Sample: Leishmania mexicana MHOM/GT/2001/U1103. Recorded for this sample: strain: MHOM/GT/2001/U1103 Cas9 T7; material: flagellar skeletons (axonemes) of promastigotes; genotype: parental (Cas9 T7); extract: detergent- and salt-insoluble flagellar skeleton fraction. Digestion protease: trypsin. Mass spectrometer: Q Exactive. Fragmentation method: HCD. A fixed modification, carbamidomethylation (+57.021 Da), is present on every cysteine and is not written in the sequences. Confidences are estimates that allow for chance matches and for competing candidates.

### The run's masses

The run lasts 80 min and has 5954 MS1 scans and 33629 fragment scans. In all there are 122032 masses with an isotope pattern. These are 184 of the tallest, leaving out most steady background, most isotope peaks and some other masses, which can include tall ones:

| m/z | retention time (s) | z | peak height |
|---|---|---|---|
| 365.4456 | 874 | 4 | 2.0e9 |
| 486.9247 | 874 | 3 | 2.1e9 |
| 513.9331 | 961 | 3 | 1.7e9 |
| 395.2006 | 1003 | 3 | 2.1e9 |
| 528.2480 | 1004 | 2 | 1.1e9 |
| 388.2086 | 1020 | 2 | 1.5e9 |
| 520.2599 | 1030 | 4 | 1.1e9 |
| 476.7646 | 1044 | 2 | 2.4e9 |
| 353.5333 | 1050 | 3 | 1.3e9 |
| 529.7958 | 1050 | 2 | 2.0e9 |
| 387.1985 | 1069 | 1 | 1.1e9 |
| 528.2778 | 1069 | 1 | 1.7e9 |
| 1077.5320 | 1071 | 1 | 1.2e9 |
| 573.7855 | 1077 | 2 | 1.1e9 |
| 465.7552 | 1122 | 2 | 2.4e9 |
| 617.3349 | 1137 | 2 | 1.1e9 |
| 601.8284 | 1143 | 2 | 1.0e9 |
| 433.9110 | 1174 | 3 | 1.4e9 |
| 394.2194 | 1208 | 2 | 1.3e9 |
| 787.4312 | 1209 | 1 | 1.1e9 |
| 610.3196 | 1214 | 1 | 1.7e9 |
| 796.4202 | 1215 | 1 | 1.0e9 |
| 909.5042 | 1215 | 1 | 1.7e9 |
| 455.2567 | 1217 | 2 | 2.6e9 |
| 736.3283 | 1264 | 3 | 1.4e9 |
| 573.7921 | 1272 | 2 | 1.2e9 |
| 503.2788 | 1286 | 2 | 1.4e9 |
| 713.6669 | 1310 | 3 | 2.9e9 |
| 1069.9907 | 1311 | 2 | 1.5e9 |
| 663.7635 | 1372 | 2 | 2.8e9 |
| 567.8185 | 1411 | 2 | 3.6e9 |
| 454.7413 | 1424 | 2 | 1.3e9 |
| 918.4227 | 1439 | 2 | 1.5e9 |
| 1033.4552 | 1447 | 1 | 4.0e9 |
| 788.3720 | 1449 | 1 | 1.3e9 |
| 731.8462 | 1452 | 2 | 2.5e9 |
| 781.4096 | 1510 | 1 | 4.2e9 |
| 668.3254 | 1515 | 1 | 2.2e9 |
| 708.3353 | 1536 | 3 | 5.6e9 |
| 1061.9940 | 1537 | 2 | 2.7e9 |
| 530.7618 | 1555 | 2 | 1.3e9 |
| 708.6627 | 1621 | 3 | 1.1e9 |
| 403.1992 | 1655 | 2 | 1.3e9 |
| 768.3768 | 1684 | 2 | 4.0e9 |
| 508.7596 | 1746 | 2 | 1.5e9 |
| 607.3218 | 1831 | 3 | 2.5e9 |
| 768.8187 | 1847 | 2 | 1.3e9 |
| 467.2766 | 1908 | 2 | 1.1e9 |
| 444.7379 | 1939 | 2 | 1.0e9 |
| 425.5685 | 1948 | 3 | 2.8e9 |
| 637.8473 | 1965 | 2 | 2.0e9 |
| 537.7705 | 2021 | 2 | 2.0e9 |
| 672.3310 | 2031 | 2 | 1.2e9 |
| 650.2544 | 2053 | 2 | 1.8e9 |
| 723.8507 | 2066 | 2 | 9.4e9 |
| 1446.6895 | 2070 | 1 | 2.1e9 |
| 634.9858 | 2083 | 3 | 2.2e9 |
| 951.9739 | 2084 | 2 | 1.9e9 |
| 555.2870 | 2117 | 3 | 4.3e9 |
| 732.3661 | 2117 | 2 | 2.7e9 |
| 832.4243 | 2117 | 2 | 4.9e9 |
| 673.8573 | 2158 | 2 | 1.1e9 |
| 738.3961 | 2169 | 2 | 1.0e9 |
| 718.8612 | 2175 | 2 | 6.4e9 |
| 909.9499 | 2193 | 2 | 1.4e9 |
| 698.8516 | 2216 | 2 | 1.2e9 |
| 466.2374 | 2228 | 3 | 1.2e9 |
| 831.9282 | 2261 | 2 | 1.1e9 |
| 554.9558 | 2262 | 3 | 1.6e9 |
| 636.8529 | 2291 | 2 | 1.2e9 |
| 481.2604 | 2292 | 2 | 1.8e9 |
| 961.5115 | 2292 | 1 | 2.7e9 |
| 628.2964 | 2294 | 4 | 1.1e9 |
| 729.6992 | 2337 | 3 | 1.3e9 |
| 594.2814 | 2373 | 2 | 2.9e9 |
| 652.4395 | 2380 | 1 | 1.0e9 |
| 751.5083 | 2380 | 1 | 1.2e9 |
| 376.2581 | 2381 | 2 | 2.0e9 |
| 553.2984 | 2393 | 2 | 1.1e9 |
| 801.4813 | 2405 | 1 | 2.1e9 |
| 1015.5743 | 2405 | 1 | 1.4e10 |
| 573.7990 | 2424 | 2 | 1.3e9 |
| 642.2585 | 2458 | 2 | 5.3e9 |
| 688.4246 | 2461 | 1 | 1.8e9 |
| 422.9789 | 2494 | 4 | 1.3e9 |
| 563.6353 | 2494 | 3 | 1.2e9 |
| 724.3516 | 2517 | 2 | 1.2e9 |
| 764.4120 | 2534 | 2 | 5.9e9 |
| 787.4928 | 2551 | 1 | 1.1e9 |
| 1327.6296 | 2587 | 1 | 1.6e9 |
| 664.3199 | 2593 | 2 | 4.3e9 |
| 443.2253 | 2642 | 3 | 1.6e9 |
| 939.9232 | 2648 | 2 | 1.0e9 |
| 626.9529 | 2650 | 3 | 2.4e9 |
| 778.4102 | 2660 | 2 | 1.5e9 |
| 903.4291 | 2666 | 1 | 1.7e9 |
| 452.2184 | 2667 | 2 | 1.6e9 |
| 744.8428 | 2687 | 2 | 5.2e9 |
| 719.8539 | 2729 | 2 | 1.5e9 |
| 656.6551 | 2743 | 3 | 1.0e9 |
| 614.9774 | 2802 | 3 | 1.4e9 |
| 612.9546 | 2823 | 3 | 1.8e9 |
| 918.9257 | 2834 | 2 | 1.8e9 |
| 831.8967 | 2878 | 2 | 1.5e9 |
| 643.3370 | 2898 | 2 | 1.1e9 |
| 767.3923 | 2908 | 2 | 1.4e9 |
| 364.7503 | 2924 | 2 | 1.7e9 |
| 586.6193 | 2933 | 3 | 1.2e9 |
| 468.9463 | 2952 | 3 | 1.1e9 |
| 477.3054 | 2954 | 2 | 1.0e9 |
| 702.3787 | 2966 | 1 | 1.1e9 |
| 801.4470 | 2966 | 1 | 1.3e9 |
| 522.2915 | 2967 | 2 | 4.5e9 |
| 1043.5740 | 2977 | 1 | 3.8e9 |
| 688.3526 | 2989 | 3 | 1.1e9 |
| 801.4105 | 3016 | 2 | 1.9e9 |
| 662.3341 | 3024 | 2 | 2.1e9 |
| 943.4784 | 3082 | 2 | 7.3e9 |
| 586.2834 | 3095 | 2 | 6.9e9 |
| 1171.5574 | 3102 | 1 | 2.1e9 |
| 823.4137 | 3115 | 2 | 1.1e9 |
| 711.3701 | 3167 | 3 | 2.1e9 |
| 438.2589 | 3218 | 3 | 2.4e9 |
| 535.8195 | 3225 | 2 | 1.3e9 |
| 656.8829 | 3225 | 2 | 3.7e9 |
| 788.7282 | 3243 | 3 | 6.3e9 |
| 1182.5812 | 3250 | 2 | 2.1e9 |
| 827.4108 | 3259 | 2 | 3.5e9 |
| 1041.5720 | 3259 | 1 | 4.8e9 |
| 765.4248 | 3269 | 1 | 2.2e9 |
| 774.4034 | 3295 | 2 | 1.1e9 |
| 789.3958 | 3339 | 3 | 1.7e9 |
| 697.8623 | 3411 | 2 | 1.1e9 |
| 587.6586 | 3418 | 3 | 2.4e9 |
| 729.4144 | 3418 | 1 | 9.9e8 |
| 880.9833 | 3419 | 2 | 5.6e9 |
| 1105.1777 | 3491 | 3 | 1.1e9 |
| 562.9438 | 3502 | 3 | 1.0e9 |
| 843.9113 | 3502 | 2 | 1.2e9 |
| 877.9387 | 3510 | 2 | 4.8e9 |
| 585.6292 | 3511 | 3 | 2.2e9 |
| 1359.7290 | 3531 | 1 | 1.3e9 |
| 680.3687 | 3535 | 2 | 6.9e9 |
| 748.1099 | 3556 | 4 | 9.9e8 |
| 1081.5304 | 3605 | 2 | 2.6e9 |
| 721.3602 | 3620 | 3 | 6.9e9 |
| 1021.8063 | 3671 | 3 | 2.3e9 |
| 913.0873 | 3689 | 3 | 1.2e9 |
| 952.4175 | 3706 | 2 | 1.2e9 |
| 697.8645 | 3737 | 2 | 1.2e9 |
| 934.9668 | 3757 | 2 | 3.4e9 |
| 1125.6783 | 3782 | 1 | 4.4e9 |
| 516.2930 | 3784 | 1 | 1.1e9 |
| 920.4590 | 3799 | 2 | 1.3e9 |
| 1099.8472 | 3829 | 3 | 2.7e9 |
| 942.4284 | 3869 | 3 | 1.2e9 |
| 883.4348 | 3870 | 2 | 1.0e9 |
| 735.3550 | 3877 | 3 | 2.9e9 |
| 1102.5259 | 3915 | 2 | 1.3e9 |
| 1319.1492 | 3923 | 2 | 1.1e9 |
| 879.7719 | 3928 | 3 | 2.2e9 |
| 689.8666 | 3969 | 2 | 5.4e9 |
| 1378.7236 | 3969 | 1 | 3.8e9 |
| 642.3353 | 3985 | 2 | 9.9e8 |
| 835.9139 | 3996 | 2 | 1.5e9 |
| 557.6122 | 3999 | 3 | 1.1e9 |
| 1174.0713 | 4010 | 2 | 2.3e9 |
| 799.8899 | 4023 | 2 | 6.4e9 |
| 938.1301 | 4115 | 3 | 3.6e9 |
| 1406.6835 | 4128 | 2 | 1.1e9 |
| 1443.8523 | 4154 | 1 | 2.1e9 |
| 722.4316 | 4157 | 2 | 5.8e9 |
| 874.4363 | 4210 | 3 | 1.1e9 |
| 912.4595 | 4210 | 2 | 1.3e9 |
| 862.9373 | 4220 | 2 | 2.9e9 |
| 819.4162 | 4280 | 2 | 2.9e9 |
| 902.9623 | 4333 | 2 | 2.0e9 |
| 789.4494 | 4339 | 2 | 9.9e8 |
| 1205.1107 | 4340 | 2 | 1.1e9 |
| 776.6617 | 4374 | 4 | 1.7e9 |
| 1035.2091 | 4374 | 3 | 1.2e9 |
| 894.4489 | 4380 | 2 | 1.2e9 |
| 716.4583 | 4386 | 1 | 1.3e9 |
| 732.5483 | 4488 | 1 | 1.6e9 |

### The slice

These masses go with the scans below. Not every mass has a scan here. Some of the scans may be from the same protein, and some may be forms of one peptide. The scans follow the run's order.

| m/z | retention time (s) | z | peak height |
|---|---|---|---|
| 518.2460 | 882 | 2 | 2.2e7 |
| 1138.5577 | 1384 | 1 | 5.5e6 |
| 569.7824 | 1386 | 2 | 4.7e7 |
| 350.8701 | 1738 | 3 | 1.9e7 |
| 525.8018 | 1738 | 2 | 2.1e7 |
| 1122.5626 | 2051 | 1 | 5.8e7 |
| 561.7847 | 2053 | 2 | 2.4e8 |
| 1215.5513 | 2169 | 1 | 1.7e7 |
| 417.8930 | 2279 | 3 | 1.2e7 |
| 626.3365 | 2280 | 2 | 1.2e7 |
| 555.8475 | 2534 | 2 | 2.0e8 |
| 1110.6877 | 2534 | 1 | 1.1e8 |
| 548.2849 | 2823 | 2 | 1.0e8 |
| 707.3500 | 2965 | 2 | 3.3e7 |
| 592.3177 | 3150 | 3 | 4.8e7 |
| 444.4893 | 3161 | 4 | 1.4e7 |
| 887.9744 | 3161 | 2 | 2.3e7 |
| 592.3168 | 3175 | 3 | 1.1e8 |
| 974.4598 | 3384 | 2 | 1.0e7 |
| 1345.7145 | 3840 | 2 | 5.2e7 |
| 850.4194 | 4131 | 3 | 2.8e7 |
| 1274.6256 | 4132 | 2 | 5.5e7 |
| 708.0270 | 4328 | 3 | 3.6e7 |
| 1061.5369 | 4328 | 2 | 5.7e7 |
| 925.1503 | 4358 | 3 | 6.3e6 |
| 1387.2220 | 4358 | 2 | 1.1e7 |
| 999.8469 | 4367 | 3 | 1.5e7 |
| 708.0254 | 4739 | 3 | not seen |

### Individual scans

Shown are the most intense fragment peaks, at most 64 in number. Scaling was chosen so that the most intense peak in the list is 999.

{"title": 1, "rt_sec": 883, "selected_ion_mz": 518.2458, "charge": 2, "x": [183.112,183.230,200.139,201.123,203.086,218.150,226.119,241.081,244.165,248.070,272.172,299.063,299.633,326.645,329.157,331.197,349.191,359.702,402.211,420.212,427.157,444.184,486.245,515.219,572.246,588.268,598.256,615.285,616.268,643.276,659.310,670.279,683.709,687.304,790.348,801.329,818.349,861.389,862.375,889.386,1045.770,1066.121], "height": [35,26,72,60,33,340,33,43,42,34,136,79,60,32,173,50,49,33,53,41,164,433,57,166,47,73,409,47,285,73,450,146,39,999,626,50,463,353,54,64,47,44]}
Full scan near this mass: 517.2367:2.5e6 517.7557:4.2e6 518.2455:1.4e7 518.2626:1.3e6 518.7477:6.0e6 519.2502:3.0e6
Fragment assignments:
y2: 218.15
y3: 349.19
b3: 329.16
b4: 444.18
b5: 515.22
b6: 616.27
b7: 687.30
b8: 818.35
b9: 889.39
y2-H2O: 200.14
y2-NH3: 201.12
b4-NH3: 427.16
b6-H2O: 598.26
b6-H2O++: 299.63
b7-NH3: 670.28
b8-NH3: 801.33
a7: 659.31
a8: 790.35
a9: 861.39
int AM: 203.09
Matches:
#1 RGDDATAMAK 0.90
From: Paraflagellar rod component (LMXM_36_4780, E9ATR2)

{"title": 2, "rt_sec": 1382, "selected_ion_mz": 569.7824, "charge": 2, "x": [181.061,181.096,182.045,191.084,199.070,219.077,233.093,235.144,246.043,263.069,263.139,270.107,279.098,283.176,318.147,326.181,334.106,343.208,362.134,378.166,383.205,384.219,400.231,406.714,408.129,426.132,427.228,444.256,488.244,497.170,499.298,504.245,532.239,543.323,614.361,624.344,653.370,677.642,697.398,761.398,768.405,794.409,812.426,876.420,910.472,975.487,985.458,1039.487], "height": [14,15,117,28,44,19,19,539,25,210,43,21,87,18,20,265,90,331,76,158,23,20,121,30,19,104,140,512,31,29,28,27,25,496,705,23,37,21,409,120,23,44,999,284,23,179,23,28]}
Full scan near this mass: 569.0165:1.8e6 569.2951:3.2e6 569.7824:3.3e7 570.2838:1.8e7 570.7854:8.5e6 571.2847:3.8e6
Fragment assignments:
y3: 343.21
y4: 444.26
y5: 543.32
y6: 614.36
y7: 761.40
y8: 876.42
y9: 1039.49
b2: 263.14
b3: 378.17
y3-NH3: 326.18
y4-NH3: 427.23
y7-CH4SO: 697.40
y8-CH4SO: 812.43
y9-CH4SO: 975.49
b5-CH4SO: 532.24
a2: 235.14
int DM[+15.9949]: 263.07
int YD: 279.10
int M[+15.9949]AV: 318.15
int DM[+15.9949]A: 334.11
int YDM[+15.9949]: 426.13
int YDM[+15.9949]A: 497.17
Matches:
#1 VYDM[+15.9949]AVTPAR 0.99
From: Paraflagellar rod component (LMXM_36_4780, E9ATR2)

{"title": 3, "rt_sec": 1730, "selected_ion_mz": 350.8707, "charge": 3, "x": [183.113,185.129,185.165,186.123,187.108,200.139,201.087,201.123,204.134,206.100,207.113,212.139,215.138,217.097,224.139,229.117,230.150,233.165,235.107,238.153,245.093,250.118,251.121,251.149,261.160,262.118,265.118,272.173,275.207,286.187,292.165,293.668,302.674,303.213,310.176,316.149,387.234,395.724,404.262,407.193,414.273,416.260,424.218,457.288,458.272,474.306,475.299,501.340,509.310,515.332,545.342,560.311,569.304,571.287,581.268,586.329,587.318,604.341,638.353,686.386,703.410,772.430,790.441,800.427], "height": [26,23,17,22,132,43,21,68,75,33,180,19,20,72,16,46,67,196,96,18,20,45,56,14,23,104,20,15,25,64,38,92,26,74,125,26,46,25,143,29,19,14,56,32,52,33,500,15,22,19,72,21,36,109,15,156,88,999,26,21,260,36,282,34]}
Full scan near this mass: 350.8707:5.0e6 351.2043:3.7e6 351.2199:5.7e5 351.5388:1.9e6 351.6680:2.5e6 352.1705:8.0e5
Fragment assignments:
y2: 303.21
y3: 404.26
y4: 475.30
y4++: 238.15
y5: 604.34
y5++: 302.67
y6: 703.41
y7: 790.44
y7++: 395.72
b2: 261.16
y2-NH3: 286.19
y3-NH3: 387.23
y4-H2O: 457.29
y4-NH3: 458.27
y5-H2O: 586.33
y5-NH3: 587.32
y5-H2O++: 293.67
y6-NH3: 686.39
y7-H2O: 772.43
a2: 233.17
int SV: 187.11
int EA: 201.09
int VE-CO: 201.12
int FS-CO: 207.11
int TK-H2O: 212.14
int FS-H2O: 217.10
int VE: 229.12
int TK: 230.15
int FS: 235.11
int SVE: 316.15
Matches:
#1 LFSVEATKR 0.99
From: Paraflagellar rod component (LMXM_36_4780, E9ATR2)

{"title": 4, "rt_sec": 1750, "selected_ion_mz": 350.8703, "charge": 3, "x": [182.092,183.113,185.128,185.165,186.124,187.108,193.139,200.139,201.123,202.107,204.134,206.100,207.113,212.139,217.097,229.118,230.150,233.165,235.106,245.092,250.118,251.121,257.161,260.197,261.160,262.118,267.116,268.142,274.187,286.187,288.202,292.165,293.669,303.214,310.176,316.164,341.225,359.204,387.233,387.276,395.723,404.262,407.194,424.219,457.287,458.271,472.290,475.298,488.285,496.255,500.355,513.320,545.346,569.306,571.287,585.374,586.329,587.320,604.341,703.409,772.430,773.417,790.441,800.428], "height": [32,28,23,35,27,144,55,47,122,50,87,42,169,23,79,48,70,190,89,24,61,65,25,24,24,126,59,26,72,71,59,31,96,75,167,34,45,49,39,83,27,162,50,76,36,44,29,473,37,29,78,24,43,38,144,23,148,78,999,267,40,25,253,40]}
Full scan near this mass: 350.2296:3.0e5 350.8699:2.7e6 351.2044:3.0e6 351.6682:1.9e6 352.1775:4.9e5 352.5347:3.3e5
Same precursor as scan 3 and at about the same time. Shared peaks include that scan's b2, y2, y3, y4, y5, y6, y7 and y7++.
Fragment assignments:
y2: 303.21
y3: 404.26
y4: 475.30
y5: 604.34
y6: 703.41
y7: 790.44
y7++: 395.72
b2: 261.16
y2-NH3: 286.19
y3-NH3: 387.23
y4-H2O: 457.29
y4-NH3: 458.27
y5-H2O: 586.33
y5-NH3: 587.32
y5-H2O++: 293.67
y7-H2O: 772.43
y7-NH3: 773.42
a2: 233.17
int SV: 187.11
int VE-CO: 201.12
int FS-CO: 207.11
int TK-H2O: 212.14
int FS-H2O: 217.10
int VE: 229.12
int TK: 230.15
int FS: 235.11
Matches:
#1 LFSVEATKR 0.99
From: Paraflagellar rod component (LMXM_36_4780, E9ATR2)

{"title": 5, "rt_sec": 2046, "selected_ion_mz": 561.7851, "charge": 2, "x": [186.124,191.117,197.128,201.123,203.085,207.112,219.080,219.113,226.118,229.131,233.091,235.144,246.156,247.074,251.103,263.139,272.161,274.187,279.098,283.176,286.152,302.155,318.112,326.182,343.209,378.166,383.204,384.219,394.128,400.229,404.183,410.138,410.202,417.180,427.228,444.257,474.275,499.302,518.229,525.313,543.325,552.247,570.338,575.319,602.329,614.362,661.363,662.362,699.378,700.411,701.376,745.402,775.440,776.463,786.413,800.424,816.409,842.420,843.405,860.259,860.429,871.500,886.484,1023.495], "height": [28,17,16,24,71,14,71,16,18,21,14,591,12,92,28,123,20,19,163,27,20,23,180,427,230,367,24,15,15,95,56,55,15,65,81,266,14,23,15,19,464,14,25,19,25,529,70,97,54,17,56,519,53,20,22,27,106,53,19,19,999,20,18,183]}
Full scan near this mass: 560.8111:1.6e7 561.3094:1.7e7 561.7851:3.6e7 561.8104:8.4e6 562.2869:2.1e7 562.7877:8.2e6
Compared with scan 2, this peptide measures about 15.99 Da lighter. The peaks in common include that scan's b2, b3, y3, y4, y5 and y6. Shifted by that mass: that scan's y7 to 745.40, y8 to 860.43, y9 to 1023.50.
Fragment assignments:
y2: 246.16
y3: 343.21
y4: 444.26
y5: 543.33
y6: 614.36
y7: 745.40
y8: 860.43
y9: 1023.50
b2: 263.14
b3: 378.17
y2-NH3: 229.13
y3-NH3: 326.18
y4-NH3: 427.23
y5-H2O: 525.31
y8-H2O: 842.42
y8-NH3: 843.41
a2: 235.14
int VT: 201.12
int MA: 203.09
int DM-CO: 219.08
int DM: 247.07
int YD-CO: 251.10
int AVT: 272.16
int YD: 279.10
int MAV: 302.16
int DMA: 318.11
int YDM: 410.14
int DMAV: 417.18
Matches:
#1 VYDMAVTPAR 0.99
From: Paraflagellar rod component (LMXM_36_4780, E9ATR2)

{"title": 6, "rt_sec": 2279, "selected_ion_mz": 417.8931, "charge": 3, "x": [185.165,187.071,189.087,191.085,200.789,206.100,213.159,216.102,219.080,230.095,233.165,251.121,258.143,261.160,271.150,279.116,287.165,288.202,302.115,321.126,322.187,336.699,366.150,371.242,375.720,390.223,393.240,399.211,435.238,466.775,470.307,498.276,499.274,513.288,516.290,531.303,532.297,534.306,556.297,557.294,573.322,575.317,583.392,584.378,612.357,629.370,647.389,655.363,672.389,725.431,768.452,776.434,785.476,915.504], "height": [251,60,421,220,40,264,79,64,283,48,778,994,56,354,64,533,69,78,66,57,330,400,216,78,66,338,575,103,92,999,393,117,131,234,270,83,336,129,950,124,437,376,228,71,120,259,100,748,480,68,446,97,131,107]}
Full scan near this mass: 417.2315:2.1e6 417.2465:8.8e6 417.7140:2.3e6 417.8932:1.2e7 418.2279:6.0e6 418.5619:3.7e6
Fragment assignments:
y5: 573.32
y5++: 287.17
y6: 672.39
y6++: 336.70
y7: 785.48
y7++: 393.24
y8++: 466.78
y9++: 532.30
b2: 189.09
y4-NH3: 499.27
y5-NH3: 556.30
y6-NH3: 655.36
y7-NH3: 768.45
b3-H2O: 302.12
int LV-CO: 185.17
int SM-CO: 191.09
int LV: 213.16
int SM: 219.08
int FL-CO: 233.17
int MF-CO: 251.12
int FL: 261.16
int MF: 279.12
int SMF: 366.15
int GNAR: 399.21
Matches:
#1 TSMFLVGNARR 0.99
From: Paraflagellar rod component (LMXM_36_4780, E9ATR2)

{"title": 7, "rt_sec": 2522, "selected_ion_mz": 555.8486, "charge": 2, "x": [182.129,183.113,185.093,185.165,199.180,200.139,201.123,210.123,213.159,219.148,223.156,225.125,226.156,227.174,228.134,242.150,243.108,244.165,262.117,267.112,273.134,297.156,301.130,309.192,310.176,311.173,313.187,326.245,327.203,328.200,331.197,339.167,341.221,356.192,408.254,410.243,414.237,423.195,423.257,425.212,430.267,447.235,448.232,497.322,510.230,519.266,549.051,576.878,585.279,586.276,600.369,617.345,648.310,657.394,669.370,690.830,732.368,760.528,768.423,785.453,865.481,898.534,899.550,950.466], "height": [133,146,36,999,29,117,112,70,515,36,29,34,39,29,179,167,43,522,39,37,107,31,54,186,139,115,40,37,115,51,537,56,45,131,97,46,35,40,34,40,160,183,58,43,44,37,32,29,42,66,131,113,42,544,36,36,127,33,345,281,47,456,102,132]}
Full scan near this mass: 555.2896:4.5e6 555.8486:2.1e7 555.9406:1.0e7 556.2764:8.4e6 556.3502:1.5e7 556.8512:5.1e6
Fragment assignments:
y2: 244.17
y3: 331.20
y4: 430.27
y6: 600.37
y7: 657.39
y8: 785.45
y9: 898.53
b2: 213.16
b3: 326.25
y2-H2O: 226.16
y3-H2O: 313.19
y8-NH3: 768.42
a2: 185.17
int SP: 185.09
int IL-CO: 199.18
int IL: 227.17
int GGI: 228.13
int LQ: 242.15
int QGG: 243.11
int GGIV: 327.20
int LQGG: 356.19
Matches:
#1 VILQGGIVSPK 0.99
From: Paraflagellar rod component (LMXM_36_4780, E9ATR2)
Further peaks fit a co-eluting peptide: VRAGLMEEEEASWR (3+), giving y3 448.23, b5 497.32, y4 519.27, y5 648.31

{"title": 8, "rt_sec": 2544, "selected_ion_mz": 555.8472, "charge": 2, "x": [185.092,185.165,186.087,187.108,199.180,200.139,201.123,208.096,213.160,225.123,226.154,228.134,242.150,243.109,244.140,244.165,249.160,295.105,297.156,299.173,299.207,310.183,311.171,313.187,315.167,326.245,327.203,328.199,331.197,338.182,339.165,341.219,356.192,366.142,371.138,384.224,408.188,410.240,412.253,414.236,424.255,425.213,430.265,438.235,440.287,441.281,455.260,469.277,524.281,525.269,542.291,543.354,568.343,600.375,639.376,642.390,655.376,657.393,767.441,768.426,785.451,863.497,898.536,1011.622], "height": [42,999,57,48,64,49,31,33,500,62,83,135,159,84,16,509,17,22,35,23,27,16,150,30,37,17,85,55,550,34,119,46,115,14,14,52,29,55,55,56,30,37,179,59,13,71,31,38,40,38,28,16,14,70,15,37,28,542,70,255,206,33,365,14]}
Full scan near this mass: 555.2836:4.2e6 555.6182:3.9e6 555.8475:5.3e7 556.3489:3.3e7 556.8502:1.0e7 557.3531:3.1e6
The same precursor as scan 7 and at about the same time. Shared peaks include scan 7's b3, y2, y3, y4, y6, y7, y8 and y9.
Fragment assignments:
y2: 244.17
y3: 331.20
y4: 430.27
y5: 543.35
y6: 600.38
y7: 657.39
y8: 785.45
y9: 898.54
y10: 1011.62
b2: 213.16
b3: 326.25
b6: 568.34
y2-H2O: 226.15
y3-H2O: 313.19
y4-H2O: 412.25
y7-H2O: 639.38
y8-H2O: 767.44
y8-NH3: 768.43
y8-H2O++: 384.22
a2: 185.17
int SP: 185.09
int QG: 186.09
int VS: 187.11
int GGI: 228.13
int LQ: 242.15
int QGG: 243.11
int LQG: 299.17
int GGIV: 327.20
int LQGG: 356.19
Matches:
#1 VILQGGIVSPK 0.99
From: Paraflagellar rod component (LMXM_36_4780, E9ATR2)

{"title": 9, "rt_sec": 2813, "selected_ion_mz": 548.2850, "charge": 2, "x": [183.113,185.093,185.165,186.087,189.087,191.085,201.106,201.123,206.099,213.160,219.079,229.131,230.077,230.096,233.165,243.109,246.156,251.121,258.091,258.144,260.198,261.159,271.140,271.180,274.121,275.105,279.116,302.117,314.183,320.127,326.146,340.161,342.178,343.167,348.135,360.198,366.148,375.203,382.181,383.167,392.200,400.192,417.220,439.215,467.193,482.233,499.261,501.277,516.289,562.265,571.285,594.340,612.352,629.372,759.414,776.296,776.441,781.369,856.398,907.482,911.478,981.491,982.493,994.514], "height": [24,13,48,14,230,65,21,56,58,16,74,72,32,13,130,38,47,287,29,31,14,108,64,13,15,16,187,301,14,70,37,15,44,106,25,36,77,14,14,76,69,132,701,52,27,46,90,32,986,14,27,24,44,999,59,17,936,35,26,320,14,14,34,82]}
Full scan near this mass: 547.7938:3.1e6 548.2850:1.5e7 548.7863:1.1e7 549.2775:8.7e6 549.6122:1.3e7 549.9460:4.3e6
Against scan 6, this peptide measures about 156.10 Da lighter. The peaks in common include scan 6's b2. Moved by the same mass: scan 6's y5 to 417.22 (y4 here), y6 to 516.29 (y5 here), y7 to 629.37 (y6 here).
Fragment assignments:
y2: 246.16
y3: 360.20
y4: 417.22
y5: 516.29
y6: 629.37
y7: 776.44
y8: 907.48
y9: 994.51
b2: 189.09
b3: 320.13
b4: 467.19
y2-NH3: 229.13
y4-NH3: 400.19
y5-NH3: 499.26
y7-NH3: 759.41
b3-H2O: 302.12
b5-H2O: 562.27
int LV-CO: 185.17
int NA: 186.09
int SM-CO: 191.09
int LV: 213.16
int SM: 219.08
int FL-CO: 233.17
int GNA: 243.11
int MF-CO: 251.12
int FL: 261.16
int VGN: 271.14
int MF: 279.12
int VGNA: 342.18
int SMF-H2O: 348.14
int SMF: 366.15
int MFL: 392.20
Matches:
#1 TSMFLVGNAR 0.99
From: Paraflagellar rod component (LMXM_36_4780, E9ATR2)

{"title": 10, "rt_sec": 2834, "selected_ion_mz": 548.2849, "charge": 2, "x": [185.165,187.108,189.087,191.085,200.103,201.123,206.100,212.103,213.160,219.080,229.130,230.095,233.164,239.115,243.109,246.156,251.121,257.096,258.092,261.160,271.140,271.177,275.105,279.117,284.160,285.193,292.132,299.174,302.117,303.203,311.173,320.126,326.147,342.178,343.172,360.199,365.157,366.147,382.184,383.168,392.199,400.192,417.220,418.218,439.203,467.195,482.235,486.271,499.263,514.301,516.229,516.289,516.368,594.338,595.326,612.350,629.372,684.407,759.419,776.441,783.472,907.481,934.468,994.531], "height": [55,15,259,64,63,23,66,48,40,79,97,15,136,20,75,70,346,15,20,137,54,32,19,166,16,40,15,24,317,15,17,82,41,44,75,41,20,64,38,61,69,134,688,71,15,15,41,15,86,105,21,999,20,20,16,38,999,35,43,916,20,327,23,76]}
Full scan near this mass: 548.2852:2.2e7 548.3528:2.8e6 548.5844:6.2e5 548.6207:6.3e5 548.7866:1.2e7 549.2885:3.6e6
Same precursor as scan 9 and at about the same time. The peaks in common include that scan's b4, y2, y3, y4, y5, y6, y7 and y8.
Fragment assignments:
y2: 246.16
y3: 360.20
y4: 417.22
y5: 516.29
y6: 629.37
y7: 776.44
y8: 907.48
b2: 189.09
b3: 320.13
b4: 467.20
y2-NH3: 229.13
y3-NH3: 343.17
y4-NH3: 400.19
y5-NH3: 499.26
y6-NH3: 612.35
y7-NH3: 759.42
b3-H2O: 302.12
a3: 292.13
a4: 439.20
int LV-CO: 185.17
int SM-CO: 191.09
int LV: 213.16
int SM: 219.08
int FL-CO: 233.16
int GNA: 243.11
int MF-CO: 251.12
int FL: 261.16
int VGN: 271.14
int MF: 279.12
int VGNA: 342.18
int SMF: 366.15
int MFL: 392.20
Matches:
#1 TSMFLVGNAR 0.99
From: Paraflagellar rod component (LMXM_36_4780, E9ATR2)

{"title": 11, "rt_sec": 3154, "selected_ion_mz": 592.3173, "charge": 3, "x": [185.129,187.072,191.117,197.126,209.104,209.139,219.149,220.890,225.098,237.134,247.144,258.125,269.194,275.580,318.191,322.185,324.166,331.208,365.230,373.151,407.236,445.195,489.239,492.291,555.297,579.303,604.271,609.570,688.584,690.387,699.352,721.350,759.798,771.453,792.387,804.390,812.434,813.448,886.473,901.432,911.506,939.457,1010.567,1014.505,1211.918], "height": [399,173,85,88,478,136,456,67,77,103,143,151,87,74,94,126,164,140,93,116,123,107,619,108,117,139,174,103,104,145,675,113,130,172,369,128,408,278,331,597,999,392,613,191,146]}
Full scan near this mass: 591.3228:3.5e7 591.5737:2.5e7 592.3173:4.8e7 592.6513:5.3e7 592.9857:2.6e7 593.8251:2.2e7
Fragment assignments:
y3: 331.21
y5: 555.30
y7: 699.35
y8: 812.43
y9: 911.51
y10: 1010.57
b2: 187.07
b3: 373.15
int IAH: 322.19
int SHV: 324.17
int AHVV: 407.24
Matches:
#1 GEWAIAHVVLGSSHVGR 0.99
From: Paraflagellar rod component (LMXM_36_4780, E9ATR2)

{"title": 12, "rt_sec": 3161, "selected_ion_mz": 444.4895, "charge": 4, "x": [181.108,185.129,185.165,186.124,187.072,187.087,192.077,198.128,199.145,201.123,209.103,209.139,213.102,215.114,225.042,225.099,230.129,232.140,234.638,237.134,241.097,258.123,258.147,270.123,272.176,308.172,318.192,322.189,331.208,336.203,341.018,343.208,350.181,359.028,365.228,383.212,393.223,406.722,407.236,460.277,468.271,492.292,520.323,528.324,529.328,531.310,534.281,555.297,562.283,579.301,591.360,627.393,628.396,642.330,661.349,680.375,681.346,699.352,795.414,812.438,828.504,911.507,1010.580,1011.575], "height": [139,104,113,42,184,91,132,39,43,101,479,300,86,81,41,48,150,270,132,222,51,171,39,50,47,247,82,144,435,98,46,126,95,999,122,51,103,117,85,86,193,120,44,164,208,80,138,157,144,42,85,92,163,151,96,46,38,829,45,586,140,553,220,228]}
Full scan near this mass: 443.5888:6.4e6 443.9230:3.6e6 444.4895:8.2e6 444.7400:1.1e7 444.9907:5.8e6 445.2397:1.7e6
The same neutral mass as scan 11, in a different charge state and at about the same time. Shared peaks include that scan's b2, y3, y5, y7, y8, y9 and y10.
Fragment assignments:
y2: 232.14
y3: 331.21
y4: 468.27
y4++: 234.64
y5: 555.30
y6: 642.33
y7: 699.35
y7++: 350.18
y8: 812.44
y8++: 406.72
y9: 911.51
y10: 1010.58
y11+++: 383.21
b2: 187.07
b16+++: 534.28
y2-NH3: 215.11
y7-H2O: 681.35
y8-NH3: 795.41
int AH-CO: 181.11
int AI: 185.13
int VV: 199.15
int AH: 209.10
int HV-CO: 209.14
int SH: 225.10
int WA-CO: 230.13
int HV: 237.13
int WA: 258.12
int LGS: 258.15
int AHV: 308.17
int IAH: 322.19
int HVV: 336.20
int AIAH: 393.22
y10 isotope: 1011.58
Matches:
#1 GEWAIAHVVLGSSHVGR 0.99
From: Paraflagellar rod component (LMXM_36_4780, E9ATR2)

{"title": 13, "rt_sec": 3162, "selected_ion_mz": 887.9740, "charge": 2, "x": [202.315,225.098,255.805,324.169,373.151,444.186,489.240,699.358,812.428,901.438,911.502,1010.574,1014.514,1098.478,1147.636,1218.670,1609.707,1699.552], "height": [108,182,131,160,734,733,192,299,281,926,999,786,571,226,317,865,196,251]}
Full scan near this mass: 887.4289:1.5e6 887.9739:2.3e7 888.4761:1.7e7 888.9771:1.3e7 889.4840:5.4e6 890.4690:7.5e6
Same neutral mass as scan 11, in a different charge state and at about the same time. The peaks in common include that scan's b3, y7, y8, y9 and y10.
Fragment assignments:
y7: 699.36
y8: 812.43
y9: 911.50
y10: 1010.57
y11: 1147.64
y12: 1218.67
b3: 373.15
b4: 444.19
int SH: 225.10
int SHV: 324.17
Matches:
#1 GEWAIAHVVLGSSHVGR 0.99
From: Paraflagellar rod component (LMXM_36_4780, E9ATR2)

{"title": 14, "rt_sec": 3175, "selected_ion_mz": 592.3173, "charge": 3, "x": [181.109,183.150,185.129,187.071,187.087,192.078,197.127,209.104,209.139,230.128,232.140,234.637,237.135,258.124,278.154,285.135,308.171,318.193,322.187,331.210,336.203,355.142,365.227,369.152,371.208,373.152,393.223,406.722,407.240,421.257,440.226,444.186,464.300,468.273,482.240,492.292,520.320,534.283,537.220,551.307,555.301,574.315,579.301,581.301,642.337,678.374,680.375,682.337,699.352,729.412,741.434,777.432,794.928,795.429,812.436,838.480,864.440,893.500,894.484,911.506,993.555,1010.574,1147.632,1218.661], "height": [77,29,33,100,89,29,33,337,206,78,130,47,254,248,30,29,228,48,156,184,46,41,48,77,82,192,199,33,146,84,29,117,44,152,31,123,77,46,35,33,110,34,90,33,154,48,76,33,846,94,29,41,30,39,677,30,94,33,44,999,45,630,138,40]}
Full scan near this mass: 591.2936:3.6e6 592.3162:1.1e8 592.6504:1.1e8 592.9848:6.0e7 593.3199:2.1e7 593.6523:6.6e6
The same precursor as scan 11 and at about the same time. Recurring here: scan 11's b2, b3, y3, y5, y7, y8, y9 and y10.
Fragment assignments:
y2: 232.14
y3: 331.21
y4: 468.27
y4++: 234.64
y5: 555.30
y5++: 278.15
y6: 642.34
y7: 699.35
y8: 812.44
y8++: 406.72
y9: 911.51
y10: 1010.57
y11: 1147.63
y11++: 574.32
y12: 1218.66
y15++: 794.93
b2: 187.07
b3: 373.15
b4: 444.19
b8: 864.44
y7-NH3: 682.34
y9-H2O: 893.50
y9-NH3: 894.48
y10-NH3: 993.56
b3-H2O: 355.14
int AH-CO: 181.11
int AI: 185.13
int AH: 209.10
int HV-CO: 209.14
int WA-CO: 230.13
int HV: 237.14
int WA: 258.12
int AHV: 308.17
int IAH: 322.19
int HVV: 336.20
int GSSH: 369.15
int WAI: 371.21
int AIAH: 393.22
int AHVV: 407.24
int IAHV: 421.26
y15++ isotope: 795.43
Matches:
#1 GEWAIAHVVLGSSHVGR 0.99
From: Paraflagellar rod component (LMXM_36_4780, E9ATR2)

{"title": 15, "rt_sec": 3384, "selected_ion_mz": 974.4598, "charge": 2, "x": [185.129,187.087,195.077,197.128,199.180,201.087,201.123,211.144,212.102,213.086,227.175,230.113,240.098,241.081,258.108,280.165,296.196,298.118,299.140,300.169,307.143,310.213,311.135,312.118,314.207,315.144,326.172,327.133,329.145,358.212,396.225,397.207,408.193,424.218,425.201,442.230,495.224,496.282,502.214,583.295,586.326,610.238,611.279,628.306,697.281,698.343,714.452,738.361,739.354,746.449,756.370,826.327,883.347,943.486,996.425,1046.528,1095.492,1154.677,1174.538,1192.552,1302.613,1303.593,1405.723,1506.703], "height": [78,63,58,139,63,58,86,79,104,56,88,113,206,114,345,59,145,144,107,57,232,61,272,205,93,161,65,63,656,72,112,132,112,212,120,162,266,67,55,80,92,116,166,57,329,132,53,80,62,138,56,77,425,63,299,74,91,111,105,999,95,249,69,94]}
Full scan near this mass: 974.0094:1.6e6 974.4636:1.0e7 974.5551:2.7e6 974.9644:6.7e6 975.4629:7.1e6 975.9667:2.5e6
Fragment assignments:
y2: 307.14
y3: 408.19
y4: 495.22
y6: 697.28
y7: 826.33
y8: 883.35
y9: 996.43
y10: 1095.49
y11: 1192.55
y13: 1506.70
b2: 258.11
b3: 329.15
b4: 442.23
b5: 628.31
b6: 756.37
y11-H2O: 1174.54
y12-H2O: 1302.61
y12-NH3: 1303.59
b2-H2O: 240.10
b2-NH3: 241.08
b3-H2O: 311.14
b3-NH3: 312.12
b4-H2O: 424.22
b4-NH3: 425.20
b5-NH3: 611.28
b6-H2O: 738.36
a2: 230.11
int AL: 185.13
int PV: 197.13
int EA: 201.09
int LW: 300.17
int PVL: 310.21
int WQ: 315.14
Matches:
#1 QEALWQPVLGESDSTCK 0.99
From: Paraflagellar rod component (LMXM_36_4780, E9ATR2)

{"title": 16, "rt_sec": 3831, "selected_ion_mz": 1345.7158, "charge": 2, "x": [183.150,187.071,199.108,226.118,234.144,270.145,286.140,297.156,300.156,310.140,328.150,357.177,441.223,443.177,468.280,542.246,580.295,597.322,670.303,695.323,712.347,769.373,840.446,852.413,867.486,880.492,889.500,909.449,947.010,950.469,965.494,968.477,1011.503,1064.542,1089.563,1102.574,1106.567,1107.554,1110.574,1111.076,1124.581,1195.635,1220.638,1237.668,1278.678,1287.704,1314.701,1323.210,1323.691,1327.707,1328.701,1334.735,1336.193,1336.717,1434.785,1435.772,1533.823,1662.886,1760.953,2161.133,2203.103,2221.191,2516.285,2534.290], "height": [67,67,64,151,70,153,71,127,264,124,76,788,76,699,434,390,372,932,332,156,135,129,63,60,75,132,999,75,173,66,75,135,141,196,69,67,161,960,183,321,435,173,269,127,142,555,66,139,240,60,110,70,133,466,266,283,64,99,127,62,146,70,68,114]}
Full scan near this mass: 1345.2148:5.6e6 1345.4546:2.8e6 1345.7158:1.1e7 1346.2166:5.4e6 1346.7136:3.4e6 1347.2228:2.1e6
Fragment assignments:
y3: 468.28
y4: 597.32
y5: 712.35
y9: 1124.58
y10: 1237.67
y15++: 889.50
y16++: 947.01
y19++: 1110.57
y21++: 1195.64
y23++: 1287.70
b2: 187.07
b3: 300.16
b4: 357.18
b10: 1011.50
b16: 1662.89
y4-NH3: 580.30
y5-NH3: 695.32
y7-NH3: 909.45
y9-H2O: 1106.57
y9-NH3: 1107.55
y12-NH3: 1434.79
y13-NH3: 1533.82
y15-NH3: 1760.95
y15-H2O++: 880.49
y23-H2O++: 1278.68
prec-H2O++: 1336.19
prec-NH3++: 1336.72
int PT: 199.11
int PTE-H2O: 310.14
int PTE: 328.15
int PTED: 443.18
int PTEDV: 542.25
int PTEDVQ: 670.30
y19++ isotope: 1111.08
Matches:
#1 DAIGLPTEDVQVTLLPTTIDEHRR at M+1 0.99
From: Paraflagellar rod component (LMXM_36_4780, E9ATR2)

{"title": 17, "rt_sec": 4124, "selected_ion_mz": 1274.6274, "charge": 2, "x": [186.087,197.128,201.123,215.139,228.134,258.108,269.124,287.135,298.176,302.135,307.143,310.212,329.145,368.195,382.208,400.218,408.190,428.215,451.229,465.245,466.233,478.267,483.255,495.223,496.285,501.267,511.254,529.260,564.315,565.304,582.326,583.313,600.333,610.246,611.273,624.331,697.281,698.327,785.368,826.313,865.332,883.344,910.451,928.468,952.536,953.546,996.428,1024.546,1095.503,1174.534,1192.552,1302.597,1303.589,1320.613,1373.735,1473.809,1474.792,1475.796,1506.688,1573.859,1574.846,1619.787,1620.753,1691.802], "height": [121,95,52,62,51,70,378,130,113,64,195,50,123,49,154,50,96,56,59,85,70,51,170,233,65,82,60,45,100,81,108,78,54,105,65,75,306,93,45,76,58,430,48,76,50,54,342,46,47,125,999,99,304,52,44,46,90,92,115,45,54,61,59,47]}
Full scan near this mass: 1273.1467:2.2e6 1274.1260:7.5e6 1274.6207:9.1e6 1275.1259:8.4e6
Fragment assignments:
y2: 307.14
y3: 408.19
y4: 495.22
y5: 610.25
y6: 697.28
y8: 883.34
y9: 996.43
y10: 1095.50
y11: 1192.55
y12: 1320.61
y13: 1506.69
b2: 186.09
b3: 287.14
b4: 400.22
b5: 501.27
b6: 600.33
b9: 928.47
y8-H2O: 865.33
y11-H2O: 1174.53
y12-H2O: 1302.60
y12-NH3: 1303.59
b3-H2O: 269.12
b4-H2O: 382.21
b5-H2O: 483.26
b6-H2O: 582.33
b6-NH3: 583.31
int PV: 197.13
int TV: 201.12
int TL: 215.14
int VQ: 228.13
int QE: 258.11
int PVL: 310.21
int QEA: 329.15
int VQEA: 428.22
Matches:
#1 NATLTVQEALWQPVLGESDSTCK at M+1 0.99
From: Paraflagellar rod component (LMXM_36_4780, E9ATR2)

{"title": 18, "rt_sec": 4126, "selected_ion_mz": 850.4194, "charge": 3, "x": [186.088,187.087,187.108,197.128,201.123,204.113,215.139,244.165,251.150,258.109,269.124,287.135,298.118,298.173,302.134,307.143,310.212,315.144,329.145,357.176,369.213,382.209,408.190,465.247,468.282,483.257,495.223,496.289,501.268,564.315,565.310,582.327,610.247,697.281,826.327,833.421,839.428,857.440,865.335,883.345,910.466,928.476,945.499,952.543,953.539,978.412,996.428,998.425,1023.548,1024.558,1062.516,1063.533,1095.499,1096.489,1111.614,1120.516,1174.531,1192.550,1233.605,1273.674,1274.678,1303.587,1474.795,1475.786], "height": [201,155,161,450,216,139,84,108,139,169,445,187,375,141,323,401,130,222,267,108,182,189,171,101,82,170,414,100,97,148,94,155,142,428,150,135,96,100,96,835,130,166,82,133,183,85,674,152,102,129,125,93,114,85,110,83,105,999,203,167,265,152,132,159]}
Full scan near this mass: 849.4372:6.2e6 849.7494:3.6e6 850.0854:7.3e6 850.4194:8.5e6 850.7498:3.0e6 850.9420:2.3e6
Fragment assignments:
y2: 307.14
y3: 408.19
y4: 495.22
y5: 610.25
y6: 697.28
y7: 826.33
y8: 883.35
y9: 996.43
y10: 1095.50
y11: 1192.55
b2: 186.09
b3: 287.14
b5: 501.27
b8: 857.44
b9: 928.48
y8-H2O: 865.34
y9-H2O: 978.41
y11-H2O: 1174.53
y12-NH3: 1303.59
b3-H2O: 269.12
b4-H2O: 382.21
b5-H2O: 483.26
b6-H2O: 582.33
b8-H2O: 839.43
b9-H2O: 910.47
b10-H2O: 1023.55
int PV: 197.13
int TV: 201.12
int TL: 215.14
int QE: 258.11
int PVL: 310.21
int WQ: 315.14
int QEA: 329.15
int VQE: 357.18
b10-H2O isotope: 1024.56
Matches:
#1 NATLTVQEALWQPVLGESDSTCK at M+2 0.98
From: Paraflagellar rod component (LMXM_36_4780, E9ATR2)

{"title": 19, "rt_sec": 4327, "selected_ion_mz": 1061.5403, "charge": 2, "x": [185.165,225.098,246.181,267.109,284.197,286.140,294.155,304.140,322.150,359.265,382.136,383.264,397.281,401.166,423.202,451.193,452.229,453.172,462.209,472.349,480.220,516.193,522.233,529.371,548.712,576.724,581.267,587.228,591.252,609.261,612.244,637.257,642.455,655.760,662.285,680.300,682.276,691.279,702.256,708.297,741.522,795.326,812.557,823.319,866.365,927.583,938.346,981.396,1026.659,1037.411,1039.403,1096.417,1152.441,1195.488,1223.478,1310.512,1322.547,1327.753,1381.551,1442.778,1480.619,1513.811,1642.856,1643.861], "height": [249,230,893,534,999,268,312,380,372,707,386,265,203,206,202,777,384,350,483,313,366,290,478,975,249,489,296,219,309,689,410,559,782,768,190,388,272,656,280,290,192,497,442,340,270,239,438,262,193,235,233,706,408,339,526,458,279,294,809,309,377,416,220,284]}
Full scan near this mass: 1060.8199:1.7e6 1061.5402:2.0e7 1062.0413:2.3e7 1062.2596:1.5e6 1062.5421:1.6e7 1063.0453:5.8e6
Fragment assignments:
y2: 246.18
y3: 359.27
y4: 472.35
y5: 529.37
y6: 642.46
y7: 741.52
y8: 812.56
y9: 927.58
y10: 1026.66
y13: 1327.75
y14: 1442.78
y15: 1513.81
y16: 1642.86
b5: 480.22
b6: 609.26
b7: 680.30
b8: 795.33
b9: 866.37
b10: 981.40
b11: 1096.42
b11++: 548.71
b12: 1195.49
b13: 1310.51
b13++: 655.76
b14: 1381.55
b14++: 691.28
b15: 1480.62
b5-H2O: 462.21
b6-H2O: 591.25
b7-H2O: 662.29
b14-H2O++: 682.28
a6: 581.27
int SH: 225.10
int HE: 267.11
int AVL: 284.20
int VDA: 286.14
int PSH-H2O: 304.14
int PSH: 322.15
int VLGL: 383.26
int LGLL: 397.28
int ADDV: 401.17
int PSHE: 451.19
int HEAD: 453.17
int PSHEA: 522.23
int PSHEAD: 637.26
y16 isotope: 1643.86
Matches:
#1 SAPSHEADADDVDAVLGLLVK 0.99
From: Paraflagellar rod component (LMXM_36_4780, E9ATR2)

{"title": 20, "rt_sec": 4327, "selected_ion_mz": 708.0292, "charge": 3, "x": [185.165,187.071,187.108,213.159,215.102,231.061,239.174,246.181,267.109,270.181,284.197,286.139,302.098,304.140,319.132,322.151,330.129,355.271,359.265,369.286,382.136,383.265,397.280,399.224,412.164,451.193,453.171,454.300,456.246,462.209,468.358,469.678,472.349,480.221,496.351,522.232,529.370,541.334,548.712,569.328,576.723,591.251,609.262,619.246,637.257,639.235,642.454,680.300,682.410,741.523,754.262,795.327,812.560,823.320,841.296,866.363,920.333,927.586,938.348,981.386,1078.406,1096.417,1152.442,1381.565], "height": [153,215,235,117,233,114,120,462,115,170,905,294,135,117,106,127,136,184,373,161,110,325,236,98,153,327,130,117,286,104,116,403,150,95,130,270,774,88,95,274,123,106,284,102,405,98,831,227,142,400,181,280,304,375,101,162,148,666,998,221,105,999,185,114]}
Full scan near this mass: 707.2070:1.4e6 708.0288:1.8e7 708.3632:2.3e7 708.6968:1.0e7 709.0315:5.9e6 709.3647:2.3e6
The same neutral mass as scan 19, in a different charge state and at about the same time. Shared peaks include that scan's y2, y3, y4, y5, y6, y7, y8 and y9.
Fragment assignments:
y2: 246.18
y3: 359.27
y4: 472.35
y5: 529.37
y6: 642.45
y7: 741.52
y8: 812.56
y9: 927.59
b5: 480.22
b6: 609.26
b7: 680.30
b8: 795.33
b9: 866.36
b10: 981.39
b11: 1096.42
b11++: 548.71
b5-H2O: 462.21
b6-H2O: 591.25
b11-H2O: 1078.41
int VL-CO: 185.17
int AD: 187.07
int DV-CO: 187.11
int VL: 213.16
int DV: 215.10
int DD: 231.06
int HE: 267.11
int VLG: 270.18
int AVL: 284.20
int VDA: 286.14
int DAD: 302.10
int PSH-H2O: 304.14
int PSH: 322.15
int DDV: 330.13
int VLGL: 383.27
int LGLL: 397.28
int DAVL: 399.22
int PSHE: 451.19
int HEAD: 453.17
int PSHEA: 522.23
int PSHEAD: 637.26
Matches:
#1 SAPSHEADADDVDAVLGLLVK 0.99
From: Paraflagellar rod component (LMXM_36_4780, E9ATR2)

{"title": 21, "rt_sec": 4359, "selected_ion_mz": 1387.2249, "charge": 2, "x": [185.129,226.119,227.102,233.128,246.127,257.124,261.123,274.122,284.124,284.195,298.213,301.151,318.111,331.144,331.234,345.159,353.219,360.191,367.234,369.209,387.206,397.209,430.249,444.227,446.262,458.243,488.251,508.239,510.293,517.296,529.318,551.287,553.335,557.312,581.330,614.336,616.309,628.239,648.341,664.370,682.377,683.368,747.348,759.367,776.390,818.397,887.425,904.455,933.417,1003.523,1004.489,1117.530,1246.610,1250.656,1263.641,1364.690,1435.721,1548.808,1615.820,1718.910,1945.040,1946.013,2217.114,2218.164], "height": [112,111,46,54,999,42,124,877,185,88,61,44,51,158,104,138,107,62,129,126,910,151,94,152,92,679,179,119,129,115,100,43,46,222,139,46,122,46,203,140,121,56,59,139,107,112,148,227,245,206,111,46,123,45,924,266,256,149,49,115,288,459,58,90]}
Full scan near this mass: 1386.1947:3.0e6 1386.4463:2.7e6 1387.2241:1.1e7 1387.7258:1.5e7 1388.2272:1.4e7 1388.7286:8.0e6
Fragment assignments:
y3: 331.23
y4: 446.26
y5: 517.30
y6: 648.34
y7: 776.39
y8: 904.46
y9: 1003.52
y11: 1263.64
y12: 1364.69
y13: 1435.72
y14: 1548.81
y16: 1718.91
y21: 2217.11
y24++: 1250.66
b2: 274.12
b3: 387.21
b4: 458.24
b5: 557.31
b6: 614.34
y7-NH3: 759.37
y8-NH3: 887.43
y11-NH3: 1246.61
a2: 246.13
a4: 430.25
a5: 529.32
int LA: 185.13
int QP: 226.12
int PE: 227.10
int PY-CO: 233.13
int QQ: 257.12
int PY: 261.12
int PEG: 284.12
int LAV: 284.20
int ILA: 298.21
int MAD: 318.11
int QMA: 331.14
int PYV: 360.19
int PEGL: 397.21
int PYVQ: 488.25
int PEGLL: 510.29
int PEGLLA: 581.33
int PYVQQ: 616.31
int PYVQQM: 747.35
Matches:
#1 CILAVGSQPEGLLATPYVQQMADALK 0.99
From: Paraflagellar rod component (LMXM_36_4780, E9ATR2)

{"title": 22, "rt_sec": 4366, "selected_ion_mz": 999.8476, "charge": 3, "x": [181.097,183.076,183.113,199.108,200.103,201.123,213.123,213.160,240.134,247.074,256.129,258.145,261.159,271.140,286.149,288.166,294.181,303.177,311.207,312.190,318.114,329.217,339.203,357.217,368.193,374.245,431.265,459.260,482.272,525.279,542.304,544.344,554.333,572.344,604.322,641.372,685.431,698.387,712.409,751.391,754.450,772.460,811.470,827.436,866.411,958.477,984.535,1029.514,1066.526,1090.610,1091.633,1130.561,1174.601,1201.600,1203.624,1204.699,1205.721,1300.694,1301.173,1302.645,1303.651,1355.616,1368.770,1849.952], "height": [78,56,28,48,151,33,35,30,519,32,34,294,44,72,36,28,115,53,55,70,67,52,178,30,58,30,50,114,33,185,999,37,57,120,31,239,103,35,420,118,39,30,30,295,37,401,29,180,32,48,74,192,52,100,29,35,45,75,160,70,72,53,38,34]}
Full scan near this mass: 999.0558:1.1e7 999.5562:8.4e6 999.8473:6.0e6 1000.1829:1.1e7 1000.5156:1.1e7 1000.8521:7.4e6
Fragment assignments:
y2: 303.18
y5: 542.30
y6: 641.37
y7: 712.41
y8: 827.44
y9: 958.48
y10: 1029.51
y11: 1130.56
y12: 1201.60
y13: 1302.65
b3: 258.15
b4: 357.22
y2-NH3: 286.15
y5-NH3: 525.28
b3-H2O: 240.13
b4-H2O: 339.20
b18-H2O: 1849.95
a4: 329.22
int PT-H2O: 181.10
int VT-H2O: 183.11
int PT: 199.11
int AQ: 200.10
int VT: 201.12
int MD: 247.07
int LF: 261.16
int AAQ: 271.14
int PTL-H2O: 294.18
int PTL: 312.19
int AMD: 318.11
int PAAQ: 368.19
int LFL: 374.25
int PTLF: 459.26
int PTLFL: 572.34
int PTLFLL: 685.43
y13 isotope: 1303.65
Matches:
#1 GVTVPTLFLLSTESSYTATAMDAVPAAQR 0.90
From: Paraflagellar rod component (LMXM_36_4780, E9ATR2)

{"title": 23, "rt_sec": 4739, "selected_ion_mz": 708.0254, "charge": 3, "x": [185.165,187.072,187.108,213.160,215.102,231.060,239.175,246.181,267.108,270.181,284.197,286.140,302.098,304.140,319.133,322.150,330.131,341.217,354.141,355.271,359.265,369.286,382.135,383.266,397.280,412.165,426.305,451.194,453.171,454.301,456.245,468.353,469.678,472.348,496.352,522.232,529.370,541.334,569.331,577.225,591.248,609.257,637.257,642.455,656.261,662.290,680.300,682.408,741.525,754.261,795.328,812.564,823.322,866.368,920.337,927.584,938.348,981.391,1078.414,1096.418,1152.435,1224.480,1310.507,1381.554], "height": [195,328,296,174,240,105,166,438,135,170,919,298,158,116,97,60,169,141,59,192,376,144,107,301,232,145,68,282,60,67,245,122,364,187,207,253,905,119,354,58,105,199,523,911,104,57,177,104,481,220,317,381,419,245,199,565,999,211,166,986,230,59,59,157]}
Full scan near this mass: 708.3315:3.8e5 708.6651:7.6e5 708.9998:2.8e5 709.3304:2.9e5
The same precursor as scan 20, but 7 min later. The peaks in common include that scan's y2, y3, y4, y5, y6, y7, y8 and y9.
Fragment assignments:
y2: 246.18
y3: 359.27
y4: 472.35
y5: 529.37
y6: 642.46
y7: 741.53
y8: 812.56
y9: 927.58
b6: 609.26
b7: 680.30
b8: 795.33
b9: 866.37
b10: 981.39
b11: 1096.42
b13: 1310.51
b14: 1381.55
b6-H2O: 591.25
b7-H2O: 662.29
b11-H2O: 1078.41
int VL-CO: 185.17
int AD: 187.07
int DV-CO: 187.11
int VL: 213.16
int DV: 215.10
int DD: 231.06
int HE: 267.11
int VLG: 270.18
int AVL: 284.20
int VDA: 286.14
int DAD: 302.10
int PSH-H2O: 304.14
int PSH: 322.15
int DDV: 330.13
int AVLG: 341.22
int SHE: 354.14
int VLGL: 383.27
int LGLL: 397.28
int PSHE: 451.19
int HEAD: 453.17
int PSHEA: 522.23
int PSHEAD: 637.26
Matches:
#1 SAPSHEADADDVDAVLGLLVK 0.99
From: Paraflagellar rod component (LMXM_36_4780, E9ATR2)

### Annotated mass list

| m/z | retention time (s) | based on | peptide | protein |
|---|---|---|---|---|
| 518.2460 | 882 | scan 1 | RGDDATAMAK | Paraflagellar rod component (E9ATR2) |
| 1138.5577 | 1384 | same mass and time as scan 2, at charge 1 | VYDM[+15.9949]AVTPAR | Paraflagellar rod component (E9ATR2) |
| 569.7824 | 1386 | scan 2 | VYDM[+15.9949]AVTPAR | Paraflagellar rod component (E9ATR2) |
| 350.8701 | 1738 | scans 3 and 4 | LFSVEATKR | Paraflagellar rod component (E9ATR2) |
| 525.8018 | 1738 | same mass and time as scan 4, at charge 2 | LFSVEATKR | Paraflagellar rod component (E9ATR2) |
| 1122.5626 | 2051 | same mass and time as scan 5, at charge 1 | VYDMAVTPAR | Paraflagellar rod component (E9ATR2) |
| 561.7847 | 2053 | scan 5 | VYDMAVTPAR | Paraflagellar rod component (E9ATR2) |
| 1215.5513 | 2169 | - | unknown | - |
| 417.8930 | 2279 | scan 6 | TSMFLVGNARR | Paraflagellar rod component (E9ATR2) |
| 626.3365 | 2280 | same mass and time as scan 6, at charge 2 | TSMFLVGNARR | Paraflagellar rod component (E9ATR2) |
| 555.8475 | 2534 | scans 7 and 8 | VILQGGIVSPK | Paraflagellar rod component (E9ATR2) |
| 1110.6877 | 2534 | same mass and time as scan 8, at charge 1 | VILQGGIVSPK | Paraflagellar rod component (E9ATR2) |
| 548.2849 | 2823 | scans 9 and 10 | TSMFLVGNAR | Paraflagellar rod component (E9ATR2) |
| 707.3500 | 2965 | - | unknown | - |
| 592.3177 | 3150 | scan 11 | GEWAIAHVVLGSSHVGR | Paraflagellar rod component (E9ATR2) |
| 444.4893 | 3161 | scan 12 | GEWAIAHVVLGSSHVGR | Paraflagellar rod component (E9ATR2) |
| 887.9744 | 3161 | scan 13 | GEWAIAHVVLGSSHVGR | Paraflagellar rod component (E9ATR2) |
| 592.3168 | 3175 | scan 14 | GEWAIAHVVLGSSHVGR | Paraflagellar rod component (E9ATR2) |
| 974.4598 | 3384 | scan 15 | QEALWQPVLGESDSTCK | Paraflagellar rod component (E9ATR2) |
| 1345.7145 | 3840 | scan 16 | DAIGLPTEDVQVTLLPTTIDEHRR at M+1 | Paraflagellar rod component (E9ATR2) |
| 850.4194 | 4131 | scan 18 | NATLTVQEALWQPVLGESDSTCK at M+2 | Paraflagellar rod component (E9ATR2) |
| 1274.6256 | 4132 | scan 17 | NATLTVQEALWQPVLGESDSTCK at M+1 | Paraflagellar rod component (E9ATR2) |
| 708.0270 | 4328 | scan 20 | SAPSHEADADDVDAVLGLLVK | Paraflagellar rod component (E9ATR2) |
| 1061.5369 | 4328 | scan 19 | SAPSHEADADDVDAVLGLLVK | Paraflagellar rod component (E9ATR2) |
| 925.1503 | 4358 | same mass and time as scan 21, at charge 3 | CILAVGSQPEGLLATPYVQQMADALK | Paraflagellar rod component (E9ATR2) |
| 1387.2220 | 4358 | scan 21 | CILAVGSQPEGLLATPYVQQMADALK | Paraflagellar rod component (E9ATR2) |
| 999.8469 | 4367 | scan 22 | GVTVPTLFLLSTESSYTATAMDAVPAAQR | Paraflagellar rod component (E9ATR2) |
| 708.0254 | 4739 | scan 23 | SAPSHEADADDVDAVLGLLVK | Paraflagellar rod component (E9ATR2) |

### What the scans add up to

- Scans 1, 2, 3, 4, 5, 6, 7, 8, 9, 10, 11, 12, 13, 14, 15, 16, 17, 18, 19, 20, 21, 22 and 23: 13 peptides of Paraflagellar rod component (LMXM_36_4780, E9ATR2). These scans cover residues 16-90, 125-135, 139-147, 160-179, 183-205, 210-238 and 242-265 of its 317 residues.